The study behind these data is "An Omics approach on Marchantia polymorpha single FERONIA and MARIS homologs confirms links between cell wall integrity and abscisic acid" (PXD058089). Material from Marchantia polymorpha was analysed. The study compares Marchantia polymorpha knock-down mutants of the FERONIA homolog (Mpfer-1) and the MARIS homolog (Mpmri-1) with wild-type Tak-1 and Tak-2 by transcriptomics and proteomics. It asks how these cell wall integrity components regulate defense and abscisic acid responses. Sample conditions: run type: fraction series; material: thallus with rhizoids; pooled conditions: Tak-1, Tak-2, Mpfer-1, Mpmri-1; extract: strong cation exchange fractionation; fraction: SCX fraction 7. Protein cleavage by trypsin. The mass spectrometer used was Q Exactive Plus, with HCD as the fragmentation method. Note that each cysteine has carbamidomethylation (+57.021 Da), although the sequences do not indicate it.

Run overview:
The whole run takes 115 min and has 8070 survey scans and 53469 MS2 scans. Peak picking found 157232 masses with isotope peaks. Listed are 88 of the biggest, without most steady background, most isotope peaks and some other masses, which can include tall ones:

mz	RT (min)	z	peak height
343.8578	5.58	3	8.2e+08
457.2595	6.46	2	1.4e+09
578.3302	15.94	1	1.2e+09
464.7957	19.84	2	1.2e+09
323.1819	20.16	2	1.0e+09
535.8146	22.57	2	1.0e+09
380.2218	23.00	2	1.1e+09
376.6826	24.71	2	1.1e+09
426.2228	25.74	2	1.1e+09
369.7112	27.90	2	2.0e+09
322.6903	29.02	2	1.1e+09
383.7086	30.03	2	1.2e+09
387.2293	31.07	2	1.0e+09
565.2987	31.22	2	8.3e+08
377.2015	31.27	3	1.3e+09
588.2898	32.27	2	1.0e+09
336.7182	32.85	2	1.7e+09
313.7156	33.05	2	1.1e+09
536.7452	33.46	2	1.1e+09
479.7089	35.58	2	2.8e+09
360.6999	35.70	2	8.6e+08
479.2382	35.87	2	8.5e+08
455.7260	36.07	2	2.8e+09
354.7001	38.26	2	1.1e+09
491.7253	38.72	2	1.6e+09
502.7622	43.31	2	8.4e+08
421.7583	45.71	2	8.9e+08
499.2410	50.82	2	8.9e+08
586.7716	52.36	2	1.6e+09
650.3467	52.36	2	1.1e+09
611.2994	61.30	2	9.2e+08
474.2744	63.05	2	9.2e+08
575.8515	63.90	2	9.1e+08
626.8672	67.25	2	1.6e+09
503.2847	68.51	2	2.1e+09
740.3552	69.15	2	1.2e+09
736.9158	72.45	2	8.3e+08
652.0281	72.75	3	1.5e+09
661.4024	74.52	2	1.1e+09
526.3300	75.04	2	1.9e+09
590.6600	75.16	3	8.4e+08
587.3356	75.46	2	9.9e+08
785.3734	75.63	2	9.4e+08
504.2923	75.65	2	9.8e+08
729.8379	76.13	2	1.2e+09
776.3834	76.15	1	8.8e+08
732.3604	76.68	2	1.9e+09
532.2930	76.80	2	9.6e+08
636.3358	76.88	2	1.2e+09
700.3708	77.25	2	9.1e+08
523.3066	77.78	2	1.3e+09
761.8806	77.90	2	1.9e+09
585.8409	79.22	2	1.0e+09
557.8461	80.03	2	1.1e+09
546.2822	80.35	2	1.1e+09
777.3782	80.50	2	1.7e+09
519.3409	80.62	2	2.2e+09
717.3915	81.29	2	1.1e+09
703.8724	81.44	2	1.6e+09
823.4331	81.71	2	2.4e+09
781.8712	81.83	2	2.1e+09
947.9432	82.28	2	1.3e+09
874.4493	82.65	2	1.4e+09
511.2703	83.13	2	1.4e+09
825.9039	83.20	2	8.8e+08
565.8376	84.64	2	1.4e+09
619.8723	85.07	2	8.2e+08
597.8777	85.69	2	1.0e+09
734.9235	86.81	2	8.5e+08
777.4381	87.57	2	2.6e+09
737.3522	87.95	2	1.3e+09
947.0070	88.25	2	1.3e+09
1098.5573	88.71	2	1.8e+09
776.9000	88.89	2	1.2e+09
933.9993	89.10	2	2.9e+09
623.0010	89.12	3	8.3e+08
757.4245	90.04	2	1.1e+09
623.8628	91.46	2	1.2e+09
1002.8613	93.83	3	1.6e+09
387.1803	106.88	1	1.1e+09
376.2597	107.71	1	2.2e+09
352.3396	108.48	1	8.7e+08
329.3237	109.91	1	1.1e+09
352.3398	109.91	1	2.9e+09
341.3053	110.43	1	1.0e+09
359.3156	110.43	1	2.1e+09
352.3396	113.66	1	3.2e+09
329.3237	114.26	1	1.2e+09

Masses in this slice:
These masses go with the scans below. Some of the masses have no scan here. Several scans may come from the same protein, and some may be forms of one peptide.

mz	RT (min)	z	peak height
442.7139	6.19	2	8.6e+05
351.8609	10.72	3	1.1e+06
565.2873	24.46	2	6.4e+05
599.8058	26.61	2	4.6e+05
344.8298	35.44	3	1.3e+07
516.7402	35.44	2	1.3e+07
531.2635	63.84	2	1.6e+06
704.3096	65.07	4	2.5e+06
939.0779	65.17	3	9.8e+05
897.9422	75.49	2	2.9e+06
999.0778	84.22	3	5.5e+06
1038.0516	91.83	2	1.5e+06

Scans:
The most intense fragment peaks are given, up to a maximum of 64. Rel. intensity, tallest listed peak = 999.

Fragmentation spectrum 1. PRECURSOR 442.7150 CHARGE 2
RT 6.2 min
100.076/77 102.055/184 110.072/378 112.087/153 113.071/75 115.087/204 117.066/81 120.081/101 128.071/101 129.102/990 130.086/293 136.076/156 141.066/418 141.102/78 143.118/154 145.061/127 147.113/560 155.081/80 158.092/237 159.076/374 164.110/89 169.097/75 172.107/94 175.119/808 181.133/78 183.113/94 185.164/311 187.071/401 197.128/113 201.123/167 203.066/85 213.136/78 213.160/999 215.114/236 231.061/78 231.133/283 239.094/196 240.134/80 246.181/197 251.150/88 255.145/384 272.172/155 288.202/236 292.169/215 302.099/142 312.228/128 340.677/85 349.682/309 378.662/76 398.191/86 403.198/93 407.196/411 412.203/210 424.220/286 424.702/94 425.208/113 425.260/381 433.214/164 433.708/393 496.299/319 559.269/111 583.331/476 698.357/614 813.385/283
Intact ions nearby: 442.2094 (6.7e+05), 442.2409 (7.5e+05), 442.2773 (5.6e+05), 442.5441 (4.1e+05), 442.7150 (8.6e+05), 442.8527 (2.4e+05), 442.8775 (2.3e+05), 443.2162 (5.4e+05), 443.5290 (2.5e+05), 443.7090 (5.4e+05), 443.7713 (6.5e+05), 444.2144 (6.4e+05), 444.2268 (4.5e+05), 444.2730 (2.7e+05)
Candidate: ADDSAHLR
P(correct): 0.99
Protein: DHHA1 domain-containing protein (Mp_4g04030, A0AAF6B652)
Identified fragments:
m/z 175.119: y1
m/z 288.202: y2
m/z 425.260: y3
m/z 496.299: y4
m/z 583.331: y5
m/z 292.169: y5^2
m/z 698.357: y6
m/z 349.682: y6^2
m/z 813.385: y7
m/z 407.196: y7^2
m/z 187.071: b2
m/z 302.099: b3
m/z 158.092: y1-17
m/z 340.677: y6-18^2
m/z 398.191: y7-18^2
m/z 159.076: a2
m/z 433.708: prec-18^2
m/z 203.066: internal DS
m/z 231.061: internal DD
m/z 251.150: internal HL
m/z 110.072: immonium H
m/z 112.087: immonium R-17

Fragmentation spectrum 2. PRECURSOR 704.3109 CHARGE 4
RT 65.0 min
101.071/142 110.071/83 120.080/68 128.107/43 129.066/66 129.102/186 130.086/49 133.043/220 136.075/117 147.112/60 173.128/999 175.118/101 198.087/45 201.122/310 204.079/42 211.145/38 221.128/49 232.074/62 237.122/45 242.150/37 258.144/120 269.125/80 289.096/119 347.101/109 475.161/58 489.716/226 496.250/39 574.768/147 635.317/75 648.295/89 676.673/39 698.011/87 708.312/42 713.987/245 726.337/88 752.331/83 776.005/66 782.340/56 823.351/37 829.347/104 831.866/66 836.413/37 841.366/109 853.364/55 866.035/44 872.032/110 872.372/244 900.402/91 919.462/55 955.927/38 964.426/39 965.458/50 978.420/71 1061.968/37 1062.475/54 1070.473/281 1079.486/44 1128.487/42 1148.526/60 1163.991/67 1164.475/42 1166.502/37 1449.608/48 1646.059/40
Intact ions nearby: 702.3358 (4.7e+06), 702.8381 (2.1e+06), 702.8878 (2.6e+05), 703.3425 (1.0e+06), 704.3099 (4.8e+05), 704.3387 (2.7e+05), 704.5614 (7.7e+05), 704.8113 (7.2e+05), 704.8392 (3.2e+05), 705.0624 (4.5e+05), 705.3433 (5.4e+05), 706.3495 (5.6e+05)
Candidate: TVGACADPDQHVNWDGIHDTEAYSR
P(correct): 0.99
Protein: Uncharacterized protein (AXG93_412s1270, A0A176VMU1)
Identified fragments:
m/z 175.118: y1
m/z 496.250: y4
m/z 726.337: y6
m/z 841.366: y7
m/z 978.420: y8
m/z 489.716: y8^2
m/z 1148.526: y10
m/z 574.768: y10^2
m/z 782.340: y13^2
m/z 831.866: y14^2
m/z 900.402: y15^2
m/z 964.426: y16^2
m/z 1070.473: y18^2
m/z 713.987: y18^3
m/z 752.331: y19^3
m/z 776.005: y20^3
m/z 829.347: y21^3
m/z 872.032: y23^3
m/z 201.122: b2
m/z 258.144: b3
m/z 823.351: y7-18
m/z 955.927: y16-17^2
m/z 1061.968: y18-17^2
m/z 173.128: a2
m/z 129.066: internal GA
m/z 204.079: internal AC-28
m/z 232.074: internal AC
m/z 289.096: internal GAC
m/z 347.101: internal CAD
m/z 101.071: immonium Q
m/z 110.071: immonium H
m/z 133.043: immonium C(cam)
m/z 136.075: immonium Y
m/z 872.372: y23^3 isotope
m/z 1062.475: y18-17^2 isotope

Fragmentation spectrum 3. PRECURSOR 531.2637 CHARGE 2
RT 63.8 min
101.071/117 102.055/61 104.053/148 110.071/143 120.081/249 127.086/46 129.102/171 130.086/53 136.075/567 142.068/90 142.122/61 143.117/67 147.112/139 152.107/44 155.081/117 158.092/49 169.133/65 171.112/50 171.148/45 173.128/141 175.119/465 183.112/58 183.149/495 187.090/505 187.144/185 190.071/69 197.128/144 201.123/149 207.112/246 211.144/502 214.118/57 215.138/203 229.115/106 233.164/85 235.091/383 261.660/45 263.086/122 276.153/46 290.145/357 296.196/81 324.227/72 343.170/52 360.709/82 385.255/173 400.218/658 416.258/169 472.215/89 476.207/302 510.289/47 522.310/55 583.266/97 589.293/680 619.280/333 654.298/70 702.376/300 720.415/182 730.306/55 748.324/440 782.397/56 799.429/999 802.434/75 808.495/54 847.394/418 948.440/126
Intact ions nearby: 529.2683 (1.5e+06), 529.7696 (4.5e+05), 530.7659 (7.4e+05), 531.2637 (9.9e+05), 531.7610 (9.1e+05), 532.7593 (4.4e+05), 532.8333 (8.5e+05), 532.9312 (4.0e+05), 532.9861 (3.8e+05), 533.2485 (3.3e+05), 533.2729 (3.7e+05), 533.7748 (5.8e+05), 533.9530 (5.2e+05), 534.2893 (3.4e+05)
Candidate: MMPLIADDR
P(correct): 0.90
Protein: Protein kinase domain-containing protein (AXG93_167s1230, A0A176WQN0)
Identified fragments:
m/z 175.119: y1
m/z 290.145: y2
m/z 476.207: y4
m/z 589.293: y5
m/z 702.376: y6
m/z 799.429: y7
m/z 400.218: y7^2
m/z 263.086: b2
m/z 158.092: y1-17
m/z 782.397: y7-17
m/z 235.091: a2
m/z 324.227: internal PLI
m/z 510.289: internal PLIAD
m/z 104.053: immonium M

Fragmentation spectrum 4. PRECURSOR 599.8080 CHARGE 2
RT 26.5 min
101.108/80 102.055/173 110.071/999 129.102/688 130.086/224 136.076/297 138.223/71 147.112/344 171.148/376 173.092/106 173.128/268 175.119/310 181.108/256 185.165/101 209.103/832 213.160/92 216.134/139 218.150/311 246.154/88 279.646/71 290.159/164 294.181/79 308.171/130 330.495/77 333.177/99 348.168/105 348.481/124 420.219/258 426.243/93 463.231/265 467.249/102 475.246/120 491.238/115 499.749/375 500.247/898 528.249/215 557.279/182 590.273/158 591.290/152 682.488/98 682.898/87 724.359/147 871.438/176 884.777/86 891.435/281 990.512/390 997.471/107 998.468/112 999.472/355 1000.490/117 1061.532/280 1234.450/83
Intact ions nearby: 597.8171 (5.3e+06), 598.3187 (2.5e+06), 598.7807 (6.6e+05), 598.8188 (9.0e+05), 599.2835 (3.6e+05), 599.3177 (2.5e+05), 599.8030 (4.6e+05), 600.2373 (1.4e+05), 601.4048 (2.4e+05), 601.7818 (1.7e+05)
Candidate: HAVTSLN(deam)AADAK
P(correct): 0.99
Protein: Eukaryotic translation initiation factor 3 subunit J (Mp_6g18380, A0AAF6BTD3)
Identified fragments:
m/z 147.112: y1
m/z 218.150: y2
m/z 333.177: y3
m/z 475.246: y5
m/z 590.273: y6
m/z 891.435: y9
m/z 990.512: y10
m/z 1061.532: y11
m/z 209.103: b2
m/z 308.171: b3
m/z 724.359: b7
m/z 491.238: b10^2
m/z 129.102: y1-18
m/z 130.086: y1-17
m/z 290.159: b3-18
m/z 181.108: a2
m/z 591.290: prec-17^2
m/z 101.108: immonium K
m/z 110.071: immonium H

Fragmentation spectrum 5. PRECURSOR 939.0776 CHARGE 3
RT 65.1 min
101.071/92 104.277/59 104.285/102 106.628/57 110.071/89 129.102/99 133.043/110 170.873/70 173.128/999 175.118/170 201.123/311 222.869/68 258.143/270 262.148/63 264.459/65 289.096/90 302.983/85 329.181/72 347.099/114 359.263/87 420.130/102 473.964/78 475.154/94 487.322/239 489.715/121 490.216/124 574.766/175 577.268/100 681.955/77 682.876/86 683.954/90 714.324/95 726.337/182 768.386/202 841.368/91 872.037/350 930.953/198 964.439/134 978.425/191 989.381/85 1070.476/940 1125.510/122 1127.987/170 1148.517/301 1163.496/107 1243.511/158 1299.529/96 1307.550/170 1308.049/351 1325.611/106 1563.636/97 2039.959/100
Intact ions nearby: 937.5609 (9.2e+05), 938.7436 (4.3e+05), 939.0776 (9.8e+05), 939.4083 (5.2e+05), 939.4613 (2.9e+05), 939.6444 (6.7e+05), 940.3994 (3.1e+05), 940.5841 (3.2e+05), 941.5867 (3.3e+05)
Candidate: TVGACADPDQHVNWDGIHDTEAYSR isolated at M+1
P(correct): 0.99
Protein: Uncharacterized protein (AXG93_412s1270, A0A176VMU1)
Identified fragments:
m/z 175.118: y1
m/z 262.148: y2
m/z 726.337: y6
m/z 841.368: y7
m/z 978.425: y8
m/z 489.715: y8^2
m/z 1148.517: y10
m/z 574.766: y10^2
m/z 964.439: y16^2
m/z 1070.476: y18^2
m/z 1127.987: y19^2
m/z 1163.496: y20^2
m/z 1243.511: y21^2
m/z 1307.550: y23^2
m/z 872.037: y23^3
m/z 201.123: b2
m/z 258.143: b3
m/z 329.181: b4
m/z 173.128: a2
m/z 289.096: internal GAC
m/z 347.099: internal CAD
m/z 577.268: internal PDQHV
m/z 101.071: immonium Q
m/z 110.071: immonium H
m/z 133.043: immonium C(cam)
m/z 490.216: y8^2 isotope
m/z 1308.049: y23^2 isotope

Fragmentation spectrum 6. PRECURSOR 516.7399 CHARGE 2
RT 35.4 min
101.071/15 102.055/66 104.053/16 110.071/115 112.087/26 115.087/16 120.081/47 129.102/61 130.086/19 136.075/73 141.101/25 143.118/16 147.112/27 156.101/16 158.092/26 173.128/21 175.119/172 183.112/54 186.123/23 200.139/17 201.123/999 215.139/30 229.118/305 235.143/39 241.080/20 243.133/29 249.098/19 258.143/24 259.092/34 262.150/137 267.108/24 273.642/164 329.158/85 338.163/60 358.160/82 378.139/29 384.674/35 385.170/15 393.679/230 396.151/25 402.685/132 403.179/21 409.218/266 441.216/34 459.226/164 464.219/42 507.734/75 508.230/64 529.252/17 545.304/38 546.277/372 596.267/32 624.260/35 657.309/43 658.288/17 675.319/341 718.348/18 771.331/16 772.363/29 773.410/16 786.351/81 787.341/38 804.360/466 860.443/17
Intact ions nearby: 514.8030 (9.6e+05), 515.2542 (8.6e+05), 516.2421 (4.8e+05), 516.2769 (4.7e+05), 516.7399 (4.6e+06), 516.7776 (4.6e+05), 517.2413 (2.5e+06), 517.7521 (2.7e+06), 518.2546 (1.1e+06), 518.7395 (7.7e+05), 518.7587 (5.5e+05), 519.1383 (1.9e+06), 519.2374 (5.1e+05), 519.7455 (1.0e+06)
Candidate: DLEEHFSR
P(correct): 0.99
Protein: RRM domain-containing protein (AXG93_3437s1030, A0A176W0S2)
Identified fragments:
m/z 175.119: y1
m/z 262.150: y2
m/z 409.218: y3
m/z 546.277: y4
m/z 273.642: y4^2
m/z 675.319: y5
m/z 338.163: y5^2
m/z 804.360: y6
m/z 402.685: y6^2
m/z 459.226: y7^2
m/z 229.118: b2
m/z 358.160: b3
m/z 624.260: b5
m/z 771.331: b6
m/z 158.092: y1-17
m/z 529.252: y4-17
m/z 657.309: y5-18
m/z 658.288: y5-17
m/z 329.158: y5-18^2
m/z 786.351: y6-18
m/z 787.341: y6-17
m/z 393.679: y6-18^2
m/z 201.123: a2
m/z 596.267: a5
m/z 507.734: prec-18^2
m/z 508.230: prec-17^2
m/z 215.139: internal LE-28
m/z 241.080: internal EE-18
m/z 243.133: internal LE
m/z 249.098: internal EH-18
m/z 259.092: internal EE
m/z 267.108: internal EH
m/z 378.139: internal EEH-18
m/z 396.151: internal EEH
m/z 102.055: immonium E
m/z 110.071: immonium H
m/z 112.087: immonium R-17
m/z 120.081: immonium F

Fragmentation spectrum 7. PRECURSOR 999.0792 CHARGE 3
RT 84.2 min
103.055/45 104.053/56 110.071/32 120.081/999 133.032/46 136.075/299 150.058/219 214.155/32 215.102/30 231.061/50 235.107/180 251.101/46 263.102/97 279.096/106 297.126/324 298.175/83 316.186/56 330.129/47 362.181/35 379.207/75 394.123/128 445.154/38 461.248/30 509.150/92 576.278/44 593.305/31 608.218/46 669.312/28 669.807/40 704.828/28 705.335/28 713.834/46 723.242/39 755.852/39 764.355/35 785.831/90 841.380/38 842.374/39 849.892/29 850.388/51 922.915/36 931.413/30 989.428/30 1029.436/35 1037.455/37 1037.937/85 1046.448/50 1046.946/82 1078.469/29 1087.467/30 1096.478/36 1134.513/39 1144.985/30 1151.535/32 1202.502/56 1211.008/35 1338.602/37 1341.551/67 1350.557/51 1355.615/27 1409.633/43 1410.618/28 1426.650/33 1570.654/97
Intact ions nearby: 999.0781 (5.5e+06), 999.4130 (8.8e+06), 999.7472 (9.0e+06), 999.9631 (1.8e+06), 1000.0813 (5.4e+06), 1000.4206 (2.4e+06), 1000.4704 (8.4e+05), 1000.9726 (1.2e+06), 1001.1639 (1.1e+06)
Candidate: QLHVDKAEDDGFATGNYDDVDDYDFM
P(correct): 0.99
Protein: Eukaryotic translation initiation factor 3 subunit J (Mp_6g18380, A0AAF6BTD3)
Identified fragments:
m/z 150.058: y1
m/z 297.126: y2
m/z 379.207: b3
m/z 593.305: b5
m/z 461.248: b8^2
m/z 1151.535: b10
m/z 576.278: b10^2
m/z 1355.615: b12
m/z 1426.650: b13
m/z 713.834: b13^2
m/z 764.355: b14^2
m/z 849.892: b16^2
m/z 931.413: b17^2
m/z 1046.448: b19^2
m/z 1211.008: b22^2
m/z 362.181: b3-17
m/z 1134.513: b10-17
m/z 1338.602: b12-17
m/z 669.312: b12-18^2
m/z 669.807: b12-17^2
m/z 1409.633: b13-17
m/z 704.828: b13-18^2
m/z 755.852: b14-17^2
m/z 841.380: b16-17^2
m/z 922.915: b17-17^2
m/z 1037.455: b19-18^2
m/z 1037.937: b19-17^2
m/z 1087.467: b20-17^2
m/z 1144.985: b21-17^2
m/z 1202.502: b22-17^2
m/z 1341.551: b24-17^2
m/z 214.155: a2
m/z 215.102: internal VD
m/z 231.061: internal DD
m/z 235.107: internal DF-28
m/z 251.101: internal YD-28
m/z 263.102: internal DF
m/z 279.096: internal YD
m/z 330.129: internal DDV
m/z 394.123: internal YDD
m/z 445.154: internal DDVD
m/z 509.150: internal DDYD
m/z 104.053: immonium M
m/z 110.071: immonium H
m/z 120.081: immonium F
m/z 136.075: immonium Y
m/z 705.335: b13-18^2 isotope
m/z 850.388: b16^2 isotope
m/z 1046.946: b19^2 isotope

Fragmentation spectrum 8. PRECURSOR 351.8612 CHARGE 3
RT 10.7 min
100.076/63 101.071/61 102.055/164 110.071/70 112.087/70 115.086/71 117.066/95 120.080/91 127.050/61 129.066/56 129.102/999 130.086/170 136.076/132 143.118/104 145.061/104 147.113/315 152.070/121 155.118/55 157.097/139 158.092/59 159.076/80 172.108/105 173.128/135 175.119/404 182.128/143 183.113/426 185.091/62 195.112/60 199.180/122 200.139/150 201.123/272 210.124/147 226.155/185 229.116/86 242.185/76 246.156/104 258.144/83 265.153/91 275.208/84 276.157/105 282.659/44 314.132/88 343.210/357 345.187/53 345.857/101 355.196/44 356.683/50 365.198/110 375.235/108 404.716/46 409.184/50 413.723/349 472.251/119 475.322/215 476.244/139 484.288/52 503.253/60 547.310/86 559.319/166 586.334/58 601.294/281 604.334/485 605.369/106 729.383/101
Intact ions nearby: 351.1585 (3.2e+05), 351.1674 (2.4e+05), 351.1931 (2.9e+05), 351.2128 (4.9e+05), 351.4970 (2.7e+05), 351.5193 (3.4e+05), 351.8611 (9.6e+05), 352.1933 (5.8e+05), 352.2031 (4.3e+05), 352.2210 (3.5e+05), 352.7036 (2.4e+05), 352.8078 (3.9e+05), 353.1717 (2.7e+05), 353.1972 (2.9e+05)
Candidate: QVPKEEPAR
P(correct): 0.99
Protein: Protein kinase domain-containing protein (AXG93_167s1230, A0A176WQN0)
Identified fragments:
m/z 175.119: y1
m/z 246.156: y2
m/z 343.210: y3
m/z 172.108: y3^2
m/z 472.251: y4
m/z 601.294: y5
m/z 729.383: y6
m/z 365.198: y6^2
m/z 413.723: y7^2
m/z 404.716: b7^2
m/z 158.092: y1-17
m/z 356.683: y6-17^2
m/z 210.124: b2-18
m/z 282.659: b5-18^2
m/z 101.071: a1
m/z 200.139: a2
m/z 345.857: prec-18^3
m/z 355.196: internal PKE
m/z 102.055: immonium E
m/z 112.087: immonium R-17

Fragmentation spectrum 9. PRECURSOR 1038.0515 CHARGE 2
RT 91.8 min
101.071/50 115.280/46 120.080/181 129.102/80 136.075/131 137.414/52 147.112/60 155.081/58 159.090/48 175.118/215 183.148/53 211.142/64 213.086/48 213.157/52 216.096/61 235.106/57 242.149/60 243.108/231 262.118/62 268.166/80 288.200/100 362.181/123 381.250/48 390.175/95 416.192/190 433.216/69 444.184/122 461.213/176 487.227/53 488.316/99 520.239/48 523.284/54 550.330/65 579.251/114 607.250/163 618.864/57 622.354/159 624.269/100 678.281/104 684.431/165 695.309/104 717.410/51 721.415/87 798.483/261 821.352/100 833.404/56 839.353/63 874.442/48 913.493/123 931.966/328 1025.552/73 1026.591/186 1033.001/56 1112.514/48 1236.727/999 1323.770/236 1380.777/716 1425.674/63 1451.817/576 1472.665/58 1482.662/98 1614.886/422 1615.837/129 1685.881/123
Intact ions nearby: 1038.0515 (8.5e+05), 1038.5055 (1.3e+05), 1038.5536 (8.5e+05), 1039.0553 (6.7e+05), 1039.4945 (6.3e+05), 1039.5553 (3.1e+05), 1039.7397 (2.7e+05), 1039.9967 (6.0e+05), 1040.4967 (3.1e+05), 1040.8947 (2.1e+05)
Candidate: GANFAYAGSPILDNPVSLIR
P(correct): 0.99
Protein: Uncharacterized protein (AXG93_412s1270, A0A176VMU1)
Identified fragments:
m/z 175.118: y1
m/z 288.200: y2
m/z 488.316: y4
m/z 684.431: y6
m/z 798.483: y7
m/z 913.493: y8
m/z 1026.591: y9
m/z 1236.727: y11
m/z 618.864: y11^2
m/z 1323.770: y12
m/z 1380.777: y13
m/z 1451.817: y14
m/z 1614.886: y15
m/z 243.108: b3
m/z 390.175: b4
m/z 461.213: b5
m/z 624.269: b6
m/z 695.309: b7
m/z 839.353: b9
m/z 717.410: y14-18^2
m/z 444.184: b5-17
m/z 607.250: b6-17
m/z 678.281: b7-17
m/z 821.352: b9-18
m/z 101.071: a2
m/z 362.181: a4
m/z 433.216: a5
m/z 183.148: internal PI-28
m/z 211.142: internal PI
m/z 216.096: internal AGS
m/z 235.106: internal AY
m/z 262.118: internal NF
m/z 120.080: immonium F
m/z 136.075: immonium Y

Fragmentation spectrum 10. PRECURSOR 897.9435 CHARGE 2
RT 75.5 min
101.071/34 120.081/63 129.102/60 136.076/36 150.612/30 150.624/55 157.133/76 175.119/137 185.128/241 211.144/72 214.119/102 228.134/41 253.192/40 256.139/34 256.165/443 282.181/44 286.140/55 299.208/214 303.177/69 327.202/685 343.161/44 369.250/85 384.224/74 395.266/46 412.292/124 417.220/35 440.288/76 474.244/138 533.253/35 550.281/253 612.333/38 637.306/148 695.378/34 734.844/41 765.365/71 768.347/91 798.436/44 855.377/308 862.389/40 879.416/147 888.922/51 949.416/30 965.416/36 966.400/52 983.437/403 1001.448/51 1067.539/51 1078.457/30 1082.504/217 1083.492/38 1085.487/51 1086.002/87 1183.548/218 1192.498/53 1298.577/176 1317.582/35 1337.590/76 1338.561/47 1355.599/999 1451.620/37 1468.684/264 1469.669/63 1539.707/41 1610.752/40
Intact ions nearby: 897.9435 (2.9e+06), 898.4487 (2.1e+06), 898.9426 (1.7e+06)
Candidate: LAAAIGDTVQSMYGNGAR
P(correct): 0.99
Protein: Uncharacterized protein (AXG93_412s1270, A0A176VMU1)
Identified fragments:
m/z 175.119: y1
m/z 303.177: y3
m/z 417.220: y4
m/z 474.244: y5
m/z 637.306: y6
m/z 768.347: y7
m/z 855.377: y8
m/z 983.437: y9
m/z 1082.504: y10
m/z 1183.548: y11
m/z 1298.577: y12
m/z 1355.599: y13
m/z 1468.684: y14
m/z 734.844: y14^2
m/z 1539.707: y15
m/z 1610.752: y16
m/z 185.128: b2
m/z 256.165: b3
m/z 327.202: b4
m/z 440.288: b5
m/z 612.333: b7
m/z 965.416: y9-18
m/z 966.400: y9-17
m/z 1337.590: y13-18
m/z 695.378: b8-18
m/z 157.133: a2
m/z 299.208: a4
m/z 412.292: a5
m/z 214.119: internal AAA
m/z 228.134: internal VQ
m/z 286.140: internal IGD
m/z 101.071: immonium Q
m/z 136.076: immonium Y

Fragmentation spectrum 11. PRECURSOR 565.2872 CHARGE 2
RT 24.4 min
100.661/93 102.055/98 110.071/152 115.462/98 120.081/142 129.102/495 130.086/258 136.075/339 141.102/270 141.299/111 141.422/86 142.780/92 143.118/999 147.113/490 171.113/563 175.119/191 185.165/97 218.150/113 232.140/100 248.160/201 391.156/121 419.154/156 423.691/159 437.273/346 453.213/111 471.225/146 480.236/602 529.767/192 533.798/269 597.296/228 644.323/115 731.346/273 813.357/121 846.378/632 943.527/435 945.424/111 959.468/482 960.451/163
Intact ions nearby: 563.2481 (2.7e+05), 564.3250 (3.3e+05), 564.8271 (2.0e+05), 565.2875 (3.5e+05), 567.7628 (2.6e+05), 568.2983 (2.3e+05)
Candidate: AVIDSHCVTK
P(correct): 0.99
Protein: Protein kinase domain-containing protein (AXG93_167s1230, A0A176WQN0)
Identified fragments:
m/z 147.113: y1
m/z 248.160: y2
m/z 644.323: y5
m/z 731.346: y6
m/z 846.378: y7
m/z 423.691: y7^2
m/z 959.468: y8
m/z 480.236: y8^2
m/z 529.767: y9^2
m/z 171.113: b2
m/z 129.102: y1-18
m/z 130.086: y1-17
m/z 471.225: y8-18^2
m/z 143.118: a2
m/z 453.213: internal IDSH
m/z 110.071: immonium H

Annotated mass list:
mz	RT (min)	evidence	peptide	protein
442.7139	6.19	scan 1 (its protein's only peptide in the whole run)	ADDSAHLR	DHHA1 domain-containing protein (A0AAF6B652) (rests on one peptide)
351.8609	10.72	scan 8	QVPKEEPAR	Protein kinase domain-containing protein (A0A176WQN0)
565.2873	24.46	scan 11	AVIDSHCVTK	Protein kinase domain-containing protein (A0A176WQN0)
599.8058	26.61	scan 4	HAVTSLN(deam)AADAK	Eukaryotic translation initiation factor 3 subunit J (A0AAF6BTD3)
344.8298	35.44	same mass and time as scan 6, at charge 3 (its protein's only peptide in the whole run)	DLEEHFSR	RRM domain-containing protein (A0A176W0S2) (rests on one peptide)
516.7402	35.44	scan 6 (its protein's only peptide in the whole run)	DLEEHFSR	RRM domain-containing protein (A0A176W0S2) (rests on one peptide)
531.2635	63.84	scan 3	MMPLIADDR	Protein kinase domain-containing protein (A0A176WQN0)
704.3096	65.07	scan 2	TVGACADPDQHVNWDGIHDTEAYSR	Uncharacterized protein (A0A176VMU1)
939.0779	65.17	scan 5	TVGACADPDQHVNWDGIHDTEAYSR isolated at M+1	Uncharacterized protein (A0A176VMU1)
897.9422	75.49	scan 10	LAAAIGDTVQSMYGNGAR	Uncharacterized protein (A0A176VMU1)
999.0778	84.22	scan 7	QLHVDKAEDDGFATGNYDDVDDYDFM	Eukaryotic translation initiation factor 3 subunit J (A0AAF6BTD3)
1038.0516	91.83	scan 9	GANFAYAGSPILDNPVSLIR	Uncharacterized protein (A0A176VMU1)

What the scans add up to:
- Scans 2, 5, 9 and 10: 3 peptides of Uncharacterized protein (AXG93_412s1270, A0A176VMU1). These scans cover residues 144-163, 243-260 and 381-405 of its 450 residues.
- Scans 3, 8 and 11: 3 peptides of Protein kinase domain-containing protein (AXG93_167s1230, A0A176WQN0). These scans cover residues 190-198, 733-741 and 747-756 of its 782 residues.
- Scans 4 and 7: 2 peptides of Eukaryotic translation initiation factor 3 subunit J (Mp_6g18380, A0AAF6BTD3). These scans cover residues 153-164 and 196-221 of its 221 residues.